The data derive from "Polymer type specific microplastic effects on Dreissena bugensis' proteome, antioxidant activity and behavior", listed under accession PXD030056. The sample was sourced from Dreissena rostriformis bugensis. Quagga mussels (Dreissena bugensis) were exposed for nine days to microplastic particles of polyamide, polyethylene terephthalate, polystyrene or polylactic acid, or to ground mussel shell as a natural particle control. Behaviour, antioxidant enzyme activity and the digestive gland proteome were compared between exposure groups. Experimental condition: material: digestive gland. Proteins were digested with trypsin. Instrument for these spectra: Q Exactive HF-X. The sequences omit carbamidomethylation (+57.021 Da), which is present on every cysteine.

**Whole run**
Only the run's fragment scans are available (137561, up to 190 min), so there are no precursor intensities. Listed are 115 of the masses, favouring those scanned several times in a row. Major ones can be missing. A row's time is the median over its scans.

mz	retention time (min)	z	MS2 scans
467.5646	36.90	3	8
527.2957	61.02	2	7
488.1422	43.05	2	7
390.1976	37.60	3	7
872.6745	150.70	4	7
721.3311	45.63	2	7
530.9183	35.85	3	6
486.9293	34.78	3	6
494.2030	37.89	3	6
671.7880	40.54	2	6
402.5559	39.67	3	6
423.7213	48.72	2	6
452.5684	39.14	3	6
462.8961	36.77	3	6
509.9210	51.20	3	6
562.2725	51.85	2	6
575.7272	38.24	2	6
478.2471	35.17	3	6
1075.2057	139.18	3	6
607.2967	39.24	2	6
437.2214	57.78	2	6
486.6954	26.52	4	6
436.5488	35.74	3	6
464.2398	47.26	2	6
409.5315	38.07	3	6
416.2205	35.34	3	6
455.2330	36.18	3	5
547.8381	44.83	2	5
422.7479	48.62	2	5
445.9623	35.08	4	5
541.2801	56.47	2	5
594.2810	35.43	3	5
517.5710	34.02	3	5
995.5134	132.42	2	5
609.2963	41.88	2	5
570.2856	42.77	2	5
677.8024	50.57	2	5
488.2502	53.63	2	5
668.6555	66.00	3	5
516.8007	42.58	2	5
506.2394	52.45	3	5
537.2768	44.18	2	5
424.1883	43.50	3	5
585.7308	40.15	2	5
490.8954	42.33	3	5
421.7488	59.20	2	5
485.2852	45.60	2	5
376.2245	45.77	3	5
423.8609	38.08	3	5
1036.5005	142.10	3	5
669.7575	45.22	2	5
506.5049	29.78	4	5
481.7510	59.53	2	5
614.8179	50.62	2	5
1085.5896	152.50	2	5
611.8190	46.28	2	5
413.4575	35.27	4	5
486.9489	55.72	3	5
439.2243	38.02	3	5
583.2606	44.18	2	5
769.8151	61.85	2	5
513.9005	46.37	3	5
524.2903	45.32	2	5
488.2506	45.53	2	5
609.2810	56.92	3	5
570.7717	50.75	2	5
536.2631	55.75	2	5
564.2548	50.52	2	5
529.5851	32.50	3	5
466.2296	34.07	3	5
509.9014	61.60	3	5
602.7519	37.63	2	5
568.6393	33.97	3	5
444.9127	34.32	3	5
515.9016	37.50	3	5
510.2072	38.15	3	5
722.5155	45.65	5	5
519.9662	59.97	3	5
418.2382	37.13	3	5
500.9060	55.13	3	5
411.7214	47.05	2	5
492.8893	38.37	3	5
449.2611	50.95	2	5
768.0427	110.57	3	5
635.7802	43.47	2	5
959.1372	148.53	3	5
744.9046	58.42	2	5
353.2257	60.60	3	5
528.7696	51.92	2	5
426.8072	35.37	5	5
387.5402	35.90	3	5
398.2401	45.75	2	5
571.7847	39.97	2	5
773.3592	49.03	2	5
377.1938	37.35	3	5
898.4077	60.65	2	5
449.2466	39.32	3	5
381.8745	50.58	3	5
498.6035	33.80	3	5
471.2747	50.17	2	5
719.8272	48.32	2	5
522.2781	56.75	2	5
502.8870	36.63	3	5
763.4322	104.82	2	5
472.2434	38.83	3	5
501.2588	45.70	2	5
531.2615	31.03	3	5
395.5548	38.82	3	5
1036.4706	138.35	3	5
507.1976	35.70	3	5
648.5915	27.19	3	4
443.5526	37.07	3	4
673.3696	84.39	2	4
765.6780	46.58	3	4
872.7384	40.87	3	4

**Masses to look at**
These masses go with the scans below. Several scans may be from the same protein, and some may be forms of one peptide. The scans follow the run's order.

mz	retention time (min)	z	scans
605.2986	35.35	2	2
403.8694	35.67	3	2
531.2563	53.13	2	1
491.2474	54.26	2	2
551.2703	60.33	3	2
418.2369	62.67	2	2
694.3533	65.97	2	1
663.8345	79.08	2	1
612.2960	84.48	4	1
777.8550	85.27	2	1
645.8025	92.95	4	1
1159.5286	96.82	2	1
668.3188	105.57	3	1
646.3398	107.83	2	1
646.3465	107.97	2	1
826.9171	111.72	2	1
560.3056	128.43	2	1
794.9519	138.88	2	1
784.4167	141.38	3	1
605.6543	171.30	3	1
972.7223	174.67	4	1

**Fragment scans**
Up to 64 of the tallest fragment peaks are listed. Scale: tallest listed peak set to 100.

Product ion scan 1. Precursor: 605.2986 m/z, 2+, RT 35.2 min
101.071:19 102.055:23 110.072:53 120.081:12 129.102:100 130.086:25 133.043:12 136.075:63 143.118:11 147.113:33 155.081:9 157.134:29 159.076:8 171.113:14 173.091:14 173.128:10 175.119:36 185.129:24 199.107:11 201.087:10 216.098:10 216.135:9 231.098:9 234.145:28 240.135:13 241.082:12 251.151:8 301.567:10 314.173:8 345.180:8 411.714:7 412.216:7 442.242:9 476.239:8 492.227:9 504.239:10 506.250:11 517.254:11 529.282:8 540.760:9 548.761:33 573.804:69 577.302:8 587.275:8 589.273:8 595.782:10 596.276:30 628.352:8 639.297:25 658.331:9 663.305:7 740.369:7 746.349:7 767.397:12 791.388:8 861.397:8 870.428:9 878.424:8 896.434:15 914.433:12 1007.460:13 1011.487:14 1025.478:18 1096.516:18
Sequence: IAEEKFEESK
Chance of being right: 0.90
From: Uncharacterized protein (DPMN_109812, A0A9D4KBR0, Dreissena polymorpha)
Peak assignments: immonium E (102.055); immonium F (120.081); y1-H2O (129.102); y1-NH3 (130.086); y1 (147.113); a2 (157.134); b2 (185.129); y2-H2O (216.135); y2 (234.145); b3 (314.173); y3-H2O (345.180); y4 (492.227); y8-H2O^2 (504.239); y9^2 (548.761); y5 (639.297); y6 (767.397); y7-H2O (878.424); y7 (896.434); y8-H2O (1007.460); y8 (1025.478); y9 (1096.516)

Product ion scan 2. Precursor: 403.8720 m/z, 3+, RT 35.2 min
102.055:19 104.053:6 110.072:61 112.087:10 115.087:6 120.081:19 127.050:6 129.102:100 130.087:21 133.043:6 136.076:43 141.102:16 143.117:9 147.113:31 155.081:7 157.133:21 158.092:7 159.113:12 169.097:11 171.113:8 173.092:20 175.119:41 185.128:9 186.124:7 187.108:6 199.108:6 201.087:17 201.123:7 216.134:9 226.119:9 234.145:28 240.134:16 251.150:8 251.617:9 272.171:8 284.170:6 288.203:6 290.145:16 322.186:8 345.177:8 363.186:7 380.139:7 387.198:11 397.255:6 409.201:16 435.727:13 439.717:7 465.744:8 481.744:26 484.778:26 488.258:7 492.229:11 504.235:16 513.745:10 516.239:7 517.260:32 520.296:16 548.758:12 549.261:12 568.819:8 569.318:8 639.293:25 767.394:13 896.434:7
Same neutral mass as scan 1, in a different charge state and at about the same time. Shared peaks include scan 1's b2, y1, y2, y4, y5, y6, y7 and y9^2.
Sequence: IAEEKFEESK
Chance of being right: 0.99
From: Uncharacterized protein (DPMN_109812, A0A9D4KBR0, Dreissena polymorpha)
Peak assignments: immonium E (102.055); immonium F (120.081); y1-H2O (129.102); y1-NH3 (130.087); y1 (147.113); a2 (157.133); y3-H2O^2 (173.092); b2 (185.128); y2-H2O (216.134); y2 (234.145); y3-H2O (345.177); y3 (363.186); y7-H2O^2 (439.717); y4 (492.229); y8-H2O^2 (504.235); y9^2 (548.758); y9^2 M+1 (549.261); y5 (639.293); y6 (767.394); y7 (896.434)

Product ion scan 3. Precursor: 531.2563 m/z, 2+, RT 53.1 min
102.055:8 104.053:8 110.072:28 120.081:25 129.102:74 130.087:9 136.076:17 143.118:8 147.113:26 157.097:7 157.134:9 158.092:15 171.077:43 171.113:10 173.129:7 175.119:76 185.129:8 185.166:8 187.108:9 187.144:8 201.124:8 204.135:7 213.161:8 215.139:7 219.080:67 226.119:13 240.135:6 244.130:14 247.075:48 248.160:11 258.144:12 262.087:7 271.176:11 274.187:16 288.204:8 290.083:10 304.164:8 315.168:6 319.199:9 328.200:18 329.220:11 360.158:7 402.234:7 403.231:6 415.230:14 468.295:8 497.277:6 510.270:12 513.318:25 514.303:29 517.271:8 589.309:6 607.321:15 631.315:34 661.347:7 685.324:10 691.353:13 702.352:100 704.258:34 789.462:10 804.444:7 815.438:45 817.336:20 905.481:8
Sequence: DMIANNEVR
Chance of being right: 0.99
From: DNA replication licensing factor MCM3 (DPMN_068947, A0A9D3Z3D3, Dreissena polymorpha)
Peak assignments: immonium E (102.055); immonium M (104.053); y1-NH3 (158.092); y1 (175.119); a2 (219.080); b2 (247.075); y2 (274.187); b3 (360.158); y3 (403.231); y4 (517.271); y5 (631.315); y6-NH3 (685.324); y6 (702.352); y7 (815.438)

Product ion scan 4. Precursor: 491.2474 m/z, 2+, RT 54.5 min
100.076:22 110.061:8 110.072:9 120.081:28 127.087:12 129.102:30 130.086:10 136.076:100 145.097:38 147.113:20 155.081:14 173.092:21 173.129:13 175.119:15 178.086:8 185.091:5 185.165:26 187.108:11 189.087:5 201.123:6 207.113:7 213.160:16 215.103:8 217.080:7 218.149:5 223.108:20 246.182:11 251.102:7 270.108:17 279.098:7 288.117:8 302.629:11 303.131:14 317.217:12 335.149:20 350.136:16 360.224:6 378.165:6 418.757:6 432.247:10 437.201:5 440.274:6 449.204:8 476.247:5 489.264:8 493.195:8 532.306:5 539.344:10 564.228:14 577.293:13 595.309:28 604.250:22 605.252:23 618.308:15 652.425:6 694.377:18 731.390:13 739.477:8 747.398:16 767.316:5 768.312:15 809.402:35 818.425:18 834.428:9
Sequence: YSLEENVK
Chance of being right: 0.99
From: Uncharacterized protein (DPMN_109812, A0A9D4KBR0, Dreissena polymorpha)
Peak assignments: y1-H2O (129.102); y1-NH3 (130.086); immonium Y (136.076); y1 (147.113); a2 (223.108); y2 (246.182); b2 (251.102); y3 (360.224); y4 (489.264); y5 (618.308); y6 (731.390); y7 (818.425)

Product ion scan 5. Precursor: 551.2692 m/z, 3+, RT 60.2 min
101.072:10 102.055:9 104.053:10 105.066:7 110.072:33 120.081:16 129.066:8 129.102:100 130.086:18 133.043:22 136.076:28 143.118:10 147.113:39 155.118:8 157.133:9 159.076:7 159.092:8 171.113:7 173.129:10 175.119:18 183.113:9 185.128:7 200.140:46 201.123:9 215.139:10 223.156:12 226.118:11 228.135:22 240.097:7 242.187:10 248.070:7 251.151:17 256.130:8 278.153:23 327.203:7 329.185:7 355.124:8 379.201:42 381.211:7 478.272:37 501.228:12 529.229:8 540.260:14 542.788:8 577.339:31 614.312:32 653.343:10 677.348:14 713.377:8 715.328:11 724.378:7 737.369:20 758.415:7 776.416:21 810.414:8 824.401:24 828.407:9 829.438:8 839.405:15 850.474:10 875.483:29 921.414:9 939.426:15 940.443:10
Sequence: IKQ[+0.9840]AGDVDSCVVTMK
Chance of being right: 0.95
From: Inositol 2-dehydrogenase (DPMN_130661, A0A9D4JZC6, Dreissena polymorpha)
Peak assignments: immonium M (104.053); y1-H2O (129.102); y1-NH3 (130.086); immonium C(cam) (133.043); y1 (147.113); b2 (242.187); y2 (278.153); y3 (379.201); y4 (478.272); b10-H2O^2 (529.229); y5 (577.339); b6 (614.312); b7 (713.377); y6 (737.369); y7 (824.401); b8 (828.407); y8-H2O (921.414); y8 (939.426)

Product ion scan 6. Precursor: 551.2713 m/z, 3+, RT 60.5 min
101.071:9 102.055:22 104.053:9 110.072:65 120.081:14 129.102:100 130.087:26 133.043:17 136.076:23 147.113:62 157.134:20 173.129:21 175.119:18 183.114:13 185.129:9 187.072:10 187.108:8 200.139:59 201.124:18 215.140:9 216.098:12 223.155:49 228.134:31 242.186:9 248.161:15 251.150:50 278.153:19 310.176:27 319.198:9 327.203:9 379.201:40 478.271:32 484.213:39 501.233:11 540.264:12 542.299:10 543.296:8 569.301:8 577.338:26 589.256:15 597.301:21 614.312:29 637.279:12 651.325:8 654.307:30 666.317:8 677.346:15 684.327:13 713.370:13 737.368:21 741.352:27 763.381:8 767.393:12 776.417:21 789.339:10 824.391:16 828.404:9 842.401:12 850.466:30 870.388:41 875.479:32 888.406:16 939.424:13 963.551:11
Same precursor as scan 5 and at about the same time. Shared peaks include that scan's y1, y2, y3, y4, y5, y6, y7 and y8.
Sequence: IKQ[+0.9840]AGDVDSCVVTMK
Chance of being right: 0.95
From: Inositol 2-dehydrogenase (DPMN_130661, A0A9D4JZC6, Dreissena polymorpha)
Peak assignments: immonium M (104.053); y1-H2O (129.102); y1-NH3 (130.087); immonium C(cam) (133.043); y1 (147.113); b2 (242.186); y2 (278.153); y3 (379.201); y4 (478.271); y5 (577.338); b6 (614.312); y6 (737.368); y7 (824.391); b8 (828.404); y8 (939.424)

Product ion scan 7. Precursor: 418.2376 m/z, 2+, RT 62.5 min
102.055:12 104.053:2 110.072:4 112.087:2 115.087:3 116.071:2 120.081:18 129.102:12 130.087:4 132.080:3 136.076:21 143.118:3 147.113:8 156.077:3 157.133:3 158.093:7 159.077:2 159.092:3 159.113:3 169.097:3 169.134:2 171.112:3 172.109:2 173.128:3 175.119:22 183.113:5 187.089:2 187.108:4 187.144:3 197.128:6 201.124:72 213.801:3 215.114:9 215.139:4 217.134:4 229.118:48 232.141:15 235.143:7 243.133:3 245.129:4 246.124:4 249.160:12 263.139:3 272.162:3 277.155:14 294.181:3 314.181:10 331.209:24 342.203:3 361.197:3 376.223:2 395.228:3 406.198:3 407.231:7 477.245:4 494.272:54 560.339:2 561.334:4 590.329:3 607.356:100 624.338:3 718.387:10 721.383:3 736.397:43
Sequence: VEIYVGR
Chance of being right: 0.95
From: Inositol 2-dehydrogenase (DPMN_130661, A0A9D4JZC6, Dreissena polymorpha)
Peak assignments: immonium E (102.055); immonium R-NH3 (112.087); immonium Y (136.076); y1-NH3 (158.093); y1 (175.119); a2 (201.124); y2-NH3 (215.114); internal EI-CO (215.139); b2 (229.118); y2 (232.141); internal YV-CO (235.143); internal EI (243.133); internal IY-CO (249.160); internal YV (263.139); internal IY (277.155); y3-NH3 (314.181); y3 (331.209); b3 (342.203); internal IYV (376.223); internal EIY (406.198); y4-NH3 (477.245); y4 (494.272); y5-NH3 (590.329); y5 (607.356); y6-H2O (718.387); y6 (736.397)

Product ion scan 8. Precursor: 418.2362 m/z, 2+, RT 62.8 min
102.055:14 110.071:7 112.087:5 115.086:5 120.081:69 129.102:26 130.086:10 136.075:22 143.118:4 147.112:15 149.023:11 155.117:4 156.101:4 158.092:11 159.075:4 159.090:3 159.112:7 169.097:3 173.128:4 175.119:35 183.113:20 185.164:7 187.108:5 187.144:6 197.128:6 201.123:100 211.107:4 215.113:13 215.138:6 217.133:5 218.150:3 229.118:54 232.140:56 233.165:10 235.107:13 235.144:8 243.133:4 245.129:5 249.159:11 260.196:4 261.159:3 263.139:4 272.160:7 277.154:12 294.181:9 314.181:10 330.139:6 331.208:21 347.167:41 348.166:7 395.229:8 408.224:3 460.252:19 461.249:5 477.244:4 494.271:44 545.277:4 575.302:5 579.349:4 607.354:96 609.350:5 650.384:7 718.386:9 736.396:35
The same precursor as scan 7 and at about the same time. Recurring here: that scan's b2, y1, y2, y3, y4, y5 and y6.
Sequence: VEIYVGR
Chance of being right: 0.98
From: Inositol 2-dehydrogenase (DPMN_130661, A0A9D4JZC6, Dreissena polymorpha)
Peak assignments: immonium E (102.055); immonium R-NH3 (112.087); immonium Y (136.075); y1-NH3 (158.092); y1 (175.119); a2 (201.123); b2-H2O (211.107); y2-NH3 (215.113); internal EI-CO (215.138); b2 (229.118); y2 (232.140); internal YV-CO (235.144); internal EI (243.133); internal IY-CO (249.159); internal YV (263.139); internal IY (277.154); y3-NH3 (314.181); y3 (331.208); y4-NH3 (477.244); y4 (494.271); y5 (607.354); y6-H2O (718.386); y6 (736.396)

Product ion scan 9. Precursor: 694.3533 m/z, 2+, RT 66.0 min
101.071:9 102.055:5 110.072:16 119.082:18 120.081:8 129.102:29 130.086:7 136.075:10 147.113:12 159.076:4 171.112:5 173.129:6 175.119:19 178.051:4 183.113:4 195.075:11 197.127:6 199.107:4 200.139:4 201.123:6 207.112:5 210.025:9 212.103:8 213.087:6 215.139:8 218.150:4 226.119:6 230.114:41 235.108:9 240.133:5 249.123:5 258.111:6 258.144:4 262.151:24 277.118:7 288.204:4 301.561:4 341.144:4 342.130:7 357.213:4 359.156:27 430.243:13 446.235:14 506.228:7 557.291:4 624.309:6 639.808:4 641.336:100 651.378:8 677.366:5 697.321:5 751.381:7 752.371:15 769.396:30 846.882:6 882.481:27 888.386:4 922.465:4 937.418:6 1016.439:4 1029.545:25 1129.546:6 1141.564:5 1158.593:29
Sequence: TQEFLQPNPASR
Chance of being right: 0.99
From: Uncharacterized protein (DPMN_109812, A0A9D4KBR0, Dreissena polymorpha)
Peak assignments: immonium Q (101.071); immonium E (102.055); immonium F (120.081); internal AS (159.076); y1 (175.119); b2-H2O (212.103); b2-NH3 (213.087); internal QP (226.119); b2 (230.114); internal EF-CO (249.123); internal QE (258.111); y2 (262.151); internal EF (277.118); b3-H2O (341.144); b3-NH3 (342.130); b3 (359.156); y4 (430.243); b4 (506.228); y6-NH3 (624.309); y6 (641.336); y7-H2O (751.381); y7-NH3 (752.371); y7 (769.396); y8 (882.481); y9 (1029.545); y10-NH3 (1141.564); y10 (1158.593)

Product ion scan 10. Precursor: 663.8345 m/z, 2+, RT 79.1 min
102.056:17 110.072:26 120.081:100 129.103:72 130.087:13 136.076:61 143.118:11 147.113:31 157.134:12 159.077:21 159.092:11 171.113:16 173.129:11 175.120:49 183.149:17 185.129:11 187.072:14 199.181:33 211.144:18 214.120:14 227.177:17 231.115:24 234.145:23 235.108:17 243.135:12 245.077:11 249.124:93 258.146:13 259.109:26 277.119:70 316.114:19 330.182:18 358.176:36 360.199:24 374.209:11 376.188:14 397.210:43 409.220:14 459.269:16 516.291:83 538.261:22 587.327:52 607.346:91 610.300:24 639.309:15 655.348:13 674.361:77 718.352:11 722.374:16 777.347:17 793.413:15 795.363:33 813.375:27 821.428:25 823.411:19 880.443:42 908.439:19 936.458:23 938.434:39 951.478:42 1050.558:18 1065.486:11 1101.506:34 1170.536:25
Sequence: EFVASADPIYSK
Chance of being right: 0.99
From: DNA replication licensing factor MCM3 (DPMN_068947, A0A9D3Z3D3, Dreissena polymorpha)
Peak assignments: a1 (102.056); immonium F (120.081); y1-H2O (129.103); y1-NH3 (130.087); immonium Y (136.076); internal VA-CO (143.118); y1 (147.113); internal AS (159.077); internal VA (171.113); internal PI-CO (183.149); internal AD (187.072); internal PI (211.144); y2 (234.145); a2 (249.124); internal VAS (258.146); b2-H2O (259.109); b2 (277.119); b3-H2O (358.176); internal PIY (374.209); b3 (376.188); y3 (397.210); y5 (607.346); y6 (722.374); y7 (793.413); y8 (880.443); y9 (951.478); y10 (1050.558)

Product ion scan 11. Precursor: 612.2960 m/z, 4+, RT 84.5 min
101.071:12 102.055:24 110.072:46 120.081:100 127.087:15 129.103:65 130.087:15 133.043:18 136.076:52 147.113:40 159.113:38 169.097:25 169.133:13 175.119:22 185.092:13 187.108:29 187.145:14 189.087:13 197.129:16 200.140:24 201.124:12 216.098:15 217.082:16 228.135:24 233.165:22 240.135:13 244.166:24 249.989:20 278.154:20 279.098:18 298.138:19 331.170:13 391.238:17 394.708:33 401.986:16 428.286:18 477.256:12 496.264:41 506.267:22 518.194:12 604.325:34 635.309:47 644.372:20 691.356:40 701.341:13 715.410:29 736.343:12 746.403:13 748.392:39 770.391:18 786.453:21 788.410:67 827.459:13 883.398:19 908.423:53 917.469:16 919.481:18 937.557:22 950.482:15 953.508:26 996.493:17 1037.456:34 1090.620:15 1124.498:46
Sequence: KEVYEYKSPEEEFPSGMLQR
Chance of being right: 0.60
From: Rho GDP-dissociation inhibitor (DPMN_025019, A0A9D4LPZ7, Dreissena polymorpha), if the peptide is right
Peak assignments: immonium Q (101.071); immonium E (102.055); immonium F (120.081); immonium Y (136.076); y1 (175.119); b2-H2O (240.135); y7^2 (394.708); y5 (604.325); y6 (691.356); y7 (788.410); y8-H2O (917.469)

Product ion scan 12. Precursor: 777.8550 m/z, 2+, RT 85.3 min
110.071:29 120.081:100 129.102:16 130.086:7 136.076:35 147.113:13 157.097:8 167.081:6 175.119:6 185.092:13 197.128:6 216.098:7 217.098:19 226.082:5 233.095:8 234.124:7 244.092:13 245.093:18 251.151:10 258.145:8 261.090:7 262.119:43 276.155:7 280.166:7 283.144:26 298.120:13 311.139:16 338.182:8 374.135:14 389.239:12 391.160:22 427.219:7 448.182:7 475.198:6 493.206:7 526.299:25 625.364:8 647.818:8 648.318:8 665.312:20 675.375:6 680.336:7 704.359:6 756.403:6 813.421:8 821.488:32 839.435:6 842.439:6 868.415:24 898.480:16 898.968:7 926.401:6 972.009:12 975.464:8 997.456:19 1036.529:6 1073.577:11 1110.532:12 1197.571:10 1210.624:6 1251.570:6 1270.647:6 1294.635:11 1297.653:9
Sequence: MEP[+15.9949]ALESTVNEYR
Chance of being right: 0.45
Also possible: M[+15.9949]EPALESTVNEYR, probability 0.45
The doubt is over which residue is modified.
From: Inositol 2-dehydrogenase (DPMN_130661, A0A9D4JZC6, Dreissena polymorpha)
Peak assignments (first sequence): immonium Y (136.076); y1 (175.119); a2 (233.095); b2 (261.090); y2 (338.182); b3 (374.135); y11^2 (647.818); y11^2 M+1 (648.318); y5 (680.336); y7 (868.415); y8 (997.456); y9 (1110.532); y11 (1294.635)
Looks chimeric with: FNEFGLNTLSHHDPVVHLEK, charge 3, m/z 778.39; its peaks: y1 (147.113); b2 (262.119); y2 (276.155); y3 (389.239); b3 (391.160); y4 (526.299); y5 (625.364); y7 (821.488); y9 (1073.577); y10 (1210.624)

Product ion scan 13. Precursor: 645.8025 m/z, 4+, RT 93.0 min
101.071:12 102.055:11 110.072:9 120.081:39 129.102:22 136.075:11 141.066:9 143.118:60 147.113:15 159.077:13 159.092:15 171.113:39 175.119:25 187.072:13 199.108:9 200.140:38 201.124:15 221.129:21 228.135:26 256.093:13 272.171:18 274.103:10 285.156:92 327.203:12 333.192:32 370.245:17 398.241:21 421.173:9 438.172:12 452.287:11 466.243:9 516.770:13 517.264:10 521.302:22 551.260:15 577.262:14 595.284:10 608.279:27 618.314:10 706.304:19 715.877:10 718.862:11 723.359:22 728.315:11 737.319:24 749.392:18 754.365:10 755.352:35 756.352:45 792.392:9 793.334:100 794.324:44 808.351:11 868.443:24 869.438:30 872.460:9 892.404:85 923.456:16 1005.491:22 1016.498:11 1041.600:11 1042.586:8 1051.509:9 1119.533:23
Sequence: HGQDLGEASTFGQSLQEAGESFKR via the M+1 peak
Chance of being right: 0.85
From: Uncharacterized protein (DPMN_109812, A0A9D4KBR0, Dreissena polymorpha)
Peak assignments: immonium Q (101.071); immonium E (102.055); immonium H (110.072); immonium F (120.081); y1 (175.119); b4 (438.172); y9-H2O^2 (517.264); b5 (551.260); b6 (608.279); y13^2 (718.862); b7 (737.319); b15-NH3^2 (756.352); y14^2 (792.392); b8 (808.351); y8 (923.456); y9 (1051.509)

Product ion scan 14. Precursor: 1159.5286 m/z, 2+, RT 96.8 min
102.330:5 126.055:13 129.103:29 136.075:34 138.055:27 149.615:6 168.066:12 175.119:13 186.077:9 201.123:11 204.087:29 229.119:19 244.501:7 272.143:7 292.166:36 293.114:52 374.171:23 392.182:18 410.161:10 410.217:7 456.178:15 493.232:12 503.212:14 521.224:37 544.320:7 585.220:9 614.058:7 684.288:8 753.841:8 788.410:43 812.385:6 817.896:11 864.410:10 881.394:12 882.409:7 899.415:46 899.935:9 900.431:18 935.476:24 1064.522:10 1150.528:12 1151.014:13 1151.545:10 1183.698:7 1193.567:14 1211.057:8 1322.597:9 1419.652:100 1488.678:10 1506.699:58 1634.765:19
Sequence: EVYEYKSPEEEFPSGMLQR
Chance of being right: 0.90
From: Rho GDP-dissociation inhibitor (DPMN_025019, A0A9D4LPZ7, Dreissena polymorpha)
Peak assignments: immonium Y (136.075); y1 (175.119); a2 (201.123); b2 (229.119); internal YK (292.166); internal YE (293.114); b3-H2O (374.171); b3 (392.182); internal YEY (456.178); a4 (493.232); b4-H2O (503.212); b4 (521.224); b5 (684.288); y13^2 (753.841); y7 (788.410); b6 (812.385); y14^2 (817.896); b7-H2O (881.394); b7 (899.415); y8 (935.476); y9 (1064.522); parent-H2O^2 (1150.528); parent-NH3^2 (1151.014); y10 (1193.567); y11 (1322.597); y12 (1419.652); y13-H2O (1488.678); y13 (1506.699); y14 (1634.765)

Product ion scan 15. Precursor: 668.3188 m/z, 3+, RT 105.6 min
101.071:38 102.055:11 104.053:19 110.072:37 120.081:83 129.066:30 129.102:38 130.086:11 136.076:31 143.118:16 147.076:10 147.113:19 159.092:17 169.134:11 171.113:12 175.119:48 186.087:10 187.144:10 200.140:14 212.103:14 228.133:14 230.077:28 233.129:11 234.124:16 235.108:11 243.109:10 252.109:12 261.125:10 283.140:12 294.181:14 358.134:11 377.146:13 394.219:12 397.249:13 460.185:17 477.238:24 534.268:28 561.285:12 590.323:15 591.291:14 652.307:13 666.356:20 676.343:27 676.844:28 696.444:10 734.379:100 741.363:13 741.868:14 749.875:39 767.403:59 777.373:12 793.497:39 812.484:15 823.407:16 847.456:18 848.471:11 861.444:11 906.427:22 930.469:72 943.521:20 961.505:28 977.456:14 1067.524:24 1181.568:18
Sequence: GANDFFGLNHYTTQYVR
Chance of being right: 0.99
From: beta-glucosidase (DPMN_015479, A0A9D4N983, Dreissena polymorpha)
Peak assignments: a2 (101.071); immonium H (110.072); immonium F (120.081); b2 (129.066); immonium Y (136.076); internal GL-CO (143.118); internal GL (171.113); y1 (175.119); internal AN (186.087); internal LN-CO (200.140); internal LN (228.133); internal ND (230.077); b3 (243.109); internal NH (252.109); b4 (358.134); internal NDF (377.146); y8^2 (534.268); y9^2 (591.291); y5 (666.356); y11^2 (676.343); y11^2 M+1 (676.844); y12-NH3^2 (741.363); y12-NH3^2 M+1 (741.868); y12^2 (749.875); y6 (767.403); y13^2 (823.407); y7 (930.469); y8 (1067.524); y9 (1181.568)

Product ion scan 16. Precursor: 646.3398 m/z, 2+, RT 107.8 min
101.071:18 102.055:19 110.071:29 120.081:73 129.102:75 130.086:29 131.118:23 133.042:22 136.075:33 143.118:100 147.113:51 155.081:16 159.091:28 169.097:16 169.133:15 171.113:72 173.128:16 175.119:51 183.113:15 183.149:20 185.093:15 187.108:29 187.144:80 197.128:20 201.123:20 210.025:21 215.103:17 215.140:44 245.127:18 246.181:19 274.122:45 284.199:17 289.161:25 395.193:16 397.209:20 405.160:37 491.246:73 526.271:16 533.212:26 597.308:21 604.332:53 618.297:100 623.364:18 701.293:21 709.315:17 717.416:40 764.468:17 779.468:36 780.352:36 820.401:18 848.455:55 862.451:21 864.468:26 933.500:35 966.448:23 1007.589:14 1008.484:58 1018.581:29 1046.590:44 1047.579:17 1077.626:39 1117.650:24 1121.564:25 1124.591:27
Sequence: AVLCMLLGGTEK
Chance of being right: 0.99
From: DNA replication licensing factor MCM3 (DPMN_068947, A0A9D3Z3D3, Dreissena polymorpha)
Peak assignments: immonium E (102.055); y1-H2O (129.102); y1-NH3 (130.086); immonium C(cam) (133.042); a2 (143.118); y1 (147.113); b2 (171.113); b3 (284.199); internal LCM (405.160); y5 (491.246); y6 (604.332); y7 (717.416); y8 (848.455); y9 (1008.484); y10 (1121.564)

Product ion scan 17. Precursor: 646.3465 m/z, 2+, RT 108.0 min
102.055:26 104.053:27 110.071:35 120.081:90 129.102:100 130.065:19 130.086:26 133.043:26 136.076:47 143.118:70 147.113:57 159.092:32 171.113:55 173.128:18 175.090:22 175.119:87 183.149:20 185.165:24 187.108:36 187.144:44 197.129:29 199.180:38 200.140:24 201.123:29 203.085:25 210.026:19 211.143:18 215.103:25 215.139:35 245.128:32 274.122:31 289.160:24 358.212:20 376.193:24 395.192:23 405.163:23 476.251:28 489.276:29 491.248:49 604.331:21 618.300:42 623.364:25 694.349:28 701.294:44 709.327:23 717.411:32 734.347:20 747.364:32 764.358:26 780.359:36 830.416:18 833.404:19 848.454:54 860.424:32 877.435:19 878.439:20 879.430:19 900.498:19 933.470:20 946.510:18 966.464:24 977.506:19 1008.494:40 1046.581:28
Same precursor as scan 16 and at about the same time. The peaks in common include scan 16's b2, y1, y5, y6, y7, y8 and y9.
Sequence: AVLCMLLGGTEK
Chance of being right: 0.90
From: DNA replication licensing factor MCM3 (DPMN_068947, A0A9D3Z3D3, Dreissena polymorpha)
Peak assignments: immonium E (102.055); immonium M (104.053); y1-H2O (129.102); y1-NH3 (130.086); immonium C(cam) (133.043); a2 (143.118); y1 (147.113); b2 (171.113); internal LCM (405.163); y5 (491.248); y6 (604.331); y7 (717.411); y8 (848.454); y9 (1008.494)
Looks chimeric with: DVLSVAFSADNR, charge 2, m/z 647.32; its peaks: y1 (175.119); b2 (215.103); y2 (289.160); y6 (709.327); y7 (780.359); y8 (879.430); y9 (966.464)

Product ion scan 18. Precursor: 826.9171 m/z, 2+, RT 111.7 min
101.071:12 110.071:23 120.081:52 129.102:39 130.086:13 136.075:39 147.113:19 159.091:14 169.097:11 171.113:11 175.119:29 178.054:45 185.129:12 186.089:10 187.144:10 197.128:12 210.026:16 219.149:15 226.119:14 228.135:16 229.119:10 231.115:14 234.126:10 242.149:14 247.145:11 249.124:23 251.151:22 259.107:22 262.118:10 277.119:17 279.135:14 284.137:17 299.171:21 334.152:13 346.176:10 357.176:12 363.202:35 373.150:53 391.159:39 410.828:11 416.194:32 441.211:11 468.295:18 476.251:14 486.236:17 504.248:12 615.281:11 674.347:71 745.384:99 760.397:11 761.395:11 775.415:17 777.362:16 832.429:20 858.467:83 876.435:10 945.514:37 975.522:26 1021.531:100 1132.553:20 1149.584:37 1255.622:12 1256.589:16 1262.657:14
Sequence: EFNLQYIAPVDSTR
Chance of being right: 0.99
From: EGF-like domain-containing protein (DPMN_066644, A0A9D3YYA2, Dreissena polymorpha)
Peak assignments: immonium Q (101.071); immonium F (120.081); immonium Y (136.075); internal AP (169.097); y1 (175.119); internal IA (185.129); internal PV (197.128); internal NL (228.135); internal FN-CO (234.126); internal LQ (242.149); a2 (249.124); b2-H2O (259.107); internal FN (262.118); b2 (277.119); y3-NH3 (346.176); y3 (363.202); b3-H2O (373.150); b3 (391.159); a4 (476.251); b4-H2O (486.236); b4 (504.248); b5-NH3 (615.281); y6 (674.347); y7 (745.384); b6-H2O (777.362); y8 (858.467); y9 (1021.531); y10-NH3 (1132.553); y10 (1149.584); y11 (1262.657)

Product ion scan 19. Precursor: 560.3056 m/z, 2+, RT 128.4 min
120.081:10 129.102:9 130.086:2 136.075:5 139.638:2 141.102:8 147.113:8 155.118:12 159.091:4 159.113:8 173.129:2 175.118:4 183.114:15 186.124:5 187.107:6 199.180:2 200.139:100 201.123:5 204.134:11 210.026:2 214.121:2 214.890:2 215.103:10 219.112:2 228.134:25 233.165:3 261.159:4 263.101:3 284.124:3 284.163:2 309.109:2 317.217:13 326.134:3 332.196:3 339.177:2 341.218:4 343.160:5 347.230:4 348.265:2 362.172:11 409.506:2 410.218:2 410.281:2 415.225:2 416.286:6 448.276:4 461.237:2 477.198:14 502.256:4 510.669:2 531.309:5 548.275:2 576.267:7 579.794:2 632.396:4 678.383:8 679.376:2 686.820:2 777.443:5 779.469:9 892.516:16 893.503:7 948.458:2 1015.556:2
Sequence: NIDVFDVLGK
Chance of being right: 0.99
From: DNA replication licensing factor MCM3 (DPMN_068947, A0A9D3Z3D3, Dreissena polymorpha)
Peak assignments: immonium F (120.081); y1-H2O (129.102); y1-NH3 (130.086); y1 (147.113); y2-H2O (186.124); y2-NH3 (187.107); a2 (200.139); y2 (204.134); internal DV (215.103); b2 (228.134); internal FD (263.101); y3 (317.217); b3-NH3 (326.134); b3 (343.160); internal DVF (362.172); y4 (416.286); internal VFDV (461.237); internal DVFD (477.198); y5 (531.309); y6 (678.383); y7 (777.443)

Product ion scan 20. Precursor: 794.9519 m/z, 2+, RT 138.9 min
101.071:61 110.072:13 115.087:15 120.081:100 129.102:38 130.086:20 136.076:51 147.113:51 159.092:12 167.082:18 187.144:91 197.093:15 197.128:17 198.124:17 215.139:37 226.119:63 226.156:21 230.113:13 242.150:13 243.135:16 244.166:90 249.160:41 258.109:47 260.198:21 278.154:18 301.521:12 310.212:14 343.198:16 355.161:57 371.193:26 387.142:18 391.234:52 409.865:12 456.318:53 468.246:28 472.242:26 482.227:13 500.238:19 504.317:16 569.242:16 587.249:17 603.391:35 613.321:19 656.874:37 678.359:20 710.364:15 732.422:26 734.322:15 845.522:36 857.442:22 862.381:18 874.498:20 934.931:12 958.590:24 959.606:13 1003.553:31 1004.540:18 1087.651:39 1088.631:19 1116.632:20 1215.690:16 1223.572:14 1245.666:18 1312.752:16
Sequence: IYPQEIIEFPVIK
Chance of being right: 0.99
From: Exonuclease domain-containing protein (DPMN_082138, A0A9D3YA65, Dreissena polymorpha)
Peak assignments: immonium Q (101.071); immonium F (120.081); y1-H2O (129.102); y1-NH3 (130.086); immonium Y (136.076); y1 (147.113); a2 (249.160); y2 (260.198); internal PVI (310.212); internal PQE (355.161); internal QEI (371.193); y4 (456.318); internal PQEI (468.246); y5 (603.391); y11^2 (656.874); y6 (732.422); y7 (845.522); y8 (958.590); y9 (1087.651); y10 (1215.690); y11 (1312.752)

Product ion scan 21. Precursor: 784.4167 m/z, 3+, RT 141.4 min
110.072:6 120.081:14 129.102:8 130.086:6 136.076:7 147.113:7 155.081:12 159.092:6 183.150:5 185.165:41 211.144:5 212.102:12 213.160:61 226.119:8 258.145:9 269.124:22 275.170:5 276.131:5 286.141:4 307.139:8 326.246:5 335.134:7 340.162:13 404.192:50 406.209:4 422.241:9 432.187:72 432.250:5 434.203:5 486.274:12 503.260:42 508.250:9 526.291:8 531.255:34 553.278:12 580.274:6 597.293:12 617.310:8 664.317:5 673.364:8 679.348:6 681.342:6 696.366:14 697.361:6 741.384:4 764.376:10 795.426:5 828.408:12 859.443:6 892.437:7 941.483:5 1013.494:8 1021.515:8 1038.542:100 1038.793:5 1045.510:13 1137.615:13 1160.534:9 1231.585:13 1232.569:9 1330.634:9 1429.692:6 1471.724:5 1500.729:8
Sequence: no reliable match

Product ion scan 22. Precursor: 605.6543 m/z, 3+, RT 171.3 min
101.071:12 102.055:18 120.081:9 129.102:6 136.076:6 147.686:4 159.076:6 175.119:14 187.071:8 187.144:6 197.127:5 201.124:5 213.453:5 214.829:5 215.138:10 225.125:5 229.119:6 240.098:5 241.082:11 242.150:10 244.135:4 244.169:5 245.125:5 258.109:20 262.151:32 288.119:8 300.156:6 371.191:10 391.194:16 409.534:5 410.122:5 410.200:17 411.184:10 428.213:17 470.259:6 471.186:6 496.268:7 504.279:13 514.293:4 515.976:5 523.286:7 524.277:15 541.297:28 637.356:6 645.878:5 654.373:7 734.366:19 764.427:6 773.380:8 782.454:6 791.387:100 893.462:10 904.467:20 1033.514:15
Sequence: QALDILQELGETLESR
Chance of being right: 0.98
From: Uncharacterized protein (DPMN_109812, A0A9D4KBR0, Dreissena polymorpha)
Peak assignments: a1 (101.071); immonium E (102.055); internal GE-CO (159.076); y1 (175.119); internal GE (187.071); internal TL-CO (187.144); internal TL-H2O (197.127); internal LD-CO (201.124); internal TL (215.138); internal LD (229.119); internal QE-H2O (240.098); internal LQ (242.150); y2-NH3 (245.125); internal QE (258.109); y2 (262.151); internal GET (288.119); internal ALD (300.156); internal LQE (371.191); y3 (391.194); b4-H2O (410.200); b4-NH3 (411.184); b4 (428.213); internal DILQ (470.259); y4 (504.279); b5-H2O (523.286); b5 (541.297); b6-NH3 (637.356); y6 (734.366); b7-H2O (764.427); y7-H2O (773.380); y7 (791.387); y8 (904.467); y9 (1033.514)

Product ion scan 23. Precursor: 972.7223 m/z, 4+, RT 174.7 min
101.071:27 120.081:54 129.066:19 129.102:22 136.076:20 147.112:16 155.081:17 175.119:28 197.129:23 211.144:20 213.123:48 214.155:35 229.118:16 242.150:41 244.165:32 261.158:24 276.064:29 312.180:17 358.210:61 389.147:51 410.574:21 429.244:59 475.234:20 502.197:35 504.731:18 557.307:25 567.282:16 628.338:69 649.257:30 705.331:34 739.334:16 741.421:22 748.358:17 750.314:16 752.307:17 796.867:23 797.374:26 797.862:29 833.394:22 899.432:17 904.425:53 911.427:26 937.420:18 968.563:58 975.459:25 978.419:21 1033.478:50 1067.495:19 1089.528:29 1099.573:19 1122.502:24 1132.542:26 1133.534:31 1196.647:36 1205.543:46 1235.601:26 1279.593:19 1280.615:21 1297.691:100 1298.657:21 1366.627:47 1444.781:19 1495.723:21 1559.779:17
Sequence: QLTETAM[+15.9949]HNLLENDVEQIAQLQAFVEAQTEYHR via the M+2 peak
Chance of being right: 0.45
Also possible: QLTETAM[+15.9949]HNLLEN[+0.9840]DVEQIAQLQAFVEAQTEYHR via the M+1 peak, probability 0.15; QLTETAM[+15.9949]HN[+0.9840]LLENDVEQIAQLQAFVEAQTEYHR via the M+1 peak, probability 0.10; QLTETAMH[+15.9949]NLLENDVEQIAQLQAFVEAQTEYHR via the M+2 peak, probability 0.05
From: Uncharacterized protein (DPMN_109812, A0A9D4KBR0, Dreissena polymorpha), if the peptide is right
Peak assignments (first sequence): a1 (101.071); immonium F (120.081); immonium Y (136.076); y1 (175.119); a2 (214.155); b2 (242.150); y2 (312.180); y3 (475.234); y5 (705.331); y6 (833.394); y7 (904.425); y8 (1033.478); y9 (1132.542); y10 (1279.593)

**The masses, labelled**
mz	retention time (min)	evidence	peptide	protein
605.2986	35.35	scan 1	IAEEKFEESK	Uncharacterized protein (A0A9D4KBR0)
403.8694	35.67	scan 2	IAEEKFEESK	Uncharacterized protein (A0A9D4KBR0)
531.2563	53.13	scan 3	DMIANNEVR	DNA replication licensing factor MCM3 (A0A9D3Z3D3)
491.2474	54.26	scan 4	YSLEENVK	Uncharacterized protein (A0A9D4KBR0)
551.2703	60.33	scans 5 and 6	IKQ[+0.9840]AGDVDSCVVTMK	Inositol 2-dehydrogenase (A0A9D4JZC6)
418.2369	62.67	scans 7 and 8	VEIYVGR	Inositol 2-dehydrogenase (A0A9D4JZC6)
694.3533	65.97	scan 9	TQEFLQPNPASR	Uncharacterized protein (A0A9D4KBR0)
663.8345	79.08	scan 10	EFVASADPIYSK	DNA replication licensing factor MCM3 (A0A9D3Z3D3)
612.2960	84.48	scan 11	KEVYEYKSPEEEFPSGMLQR (uncertain)	Rho GDP-dissociation inhibitor (A0A9D4LPZ7), if the peptide is right
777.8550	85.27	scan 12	MEP[+15.9949]ALESTVNEYR (site uncertain)	Inositol 2-dehydrogenase (A0A9D4JZC6)
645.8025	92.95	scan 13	HGQDLGEASTFGQSLQEAGESFKR via the M+1 peak	Uncharacterized protein (A0A9D4KBR0)
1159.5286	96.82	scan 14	EVYEYKSPEEEFPSGMLQR	Rho GDP-dissociation inhibitor (A0A9D4LPZ7)
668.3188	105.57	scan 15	GANDFFGLNHYTTQYVR	beta-glucosidase (A0A9D4N983)
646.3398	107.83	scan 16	AVLCMLLGGTEK	DNA replication licensing factor MCM3 (A0A9D3Z3D3)
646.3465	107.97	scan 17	AVLCMLLGGTEK	DNA replication licensing factor MCM3 (A0A9D3Z3D3)
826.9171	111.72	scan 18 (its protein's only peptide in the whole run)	EFNLQYIAPVDSTR	EGF-like domain-containing protein (A0A9D3YYA2) (rests on one peptide)
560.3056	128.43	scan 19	NIDVFDVLGK	DNA replication licensing factor MCM3 (A0A9D3Z3D3)
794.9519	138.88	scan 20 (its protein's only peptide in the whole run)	IYPQEIIEFPVIK	Exonuclease domain-containing protein (A0A9D3YA65) (rests on one peptide)
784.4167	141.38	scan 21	unassigned	-
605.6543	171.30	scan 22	QALDILQELGETLESR	Uncharacterized protein (A0A9D4KBR0)
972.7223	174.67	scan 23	QLTETAM[+15.9949]HNLLENDVEQIAQLQAFVEAQTEYHR via the M+2 peak (only a guess)	Uncharacterized protein (A0A9D4KBR0), if the peptide is right

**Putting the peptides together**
- Scans 1, 2, 4, 9, 13 and 22: 5 peptides of Uncharacterized protein (DPMN_109812, A0A9D4KBR0, Dreissena polymorpha). These scans cover residues 54-65, 100-123, 129-136, 194-203 and 237-252 of its 365 residues. Scan 23 may belong here too.
- Scans 3, 10, 16, 17 and 19: 4 peptides of DNA replication licensing factor MCM3 (DPMN_068947, A0A9D3Z3D3, Dreissena polymorpha). These scans cover residues 39-47, 83-94, 293-302 and 317-328 of its 691 residues.
- Scans 5, 6, 7, 8 and 12: 3 peptides of Inositol 2-dehydrogenase (DPMN_130661, A0A9D4JZC6, Dreissena polymorpha). These scans cover residues 204-218, 252-264 and 300-306 of its 336 residues.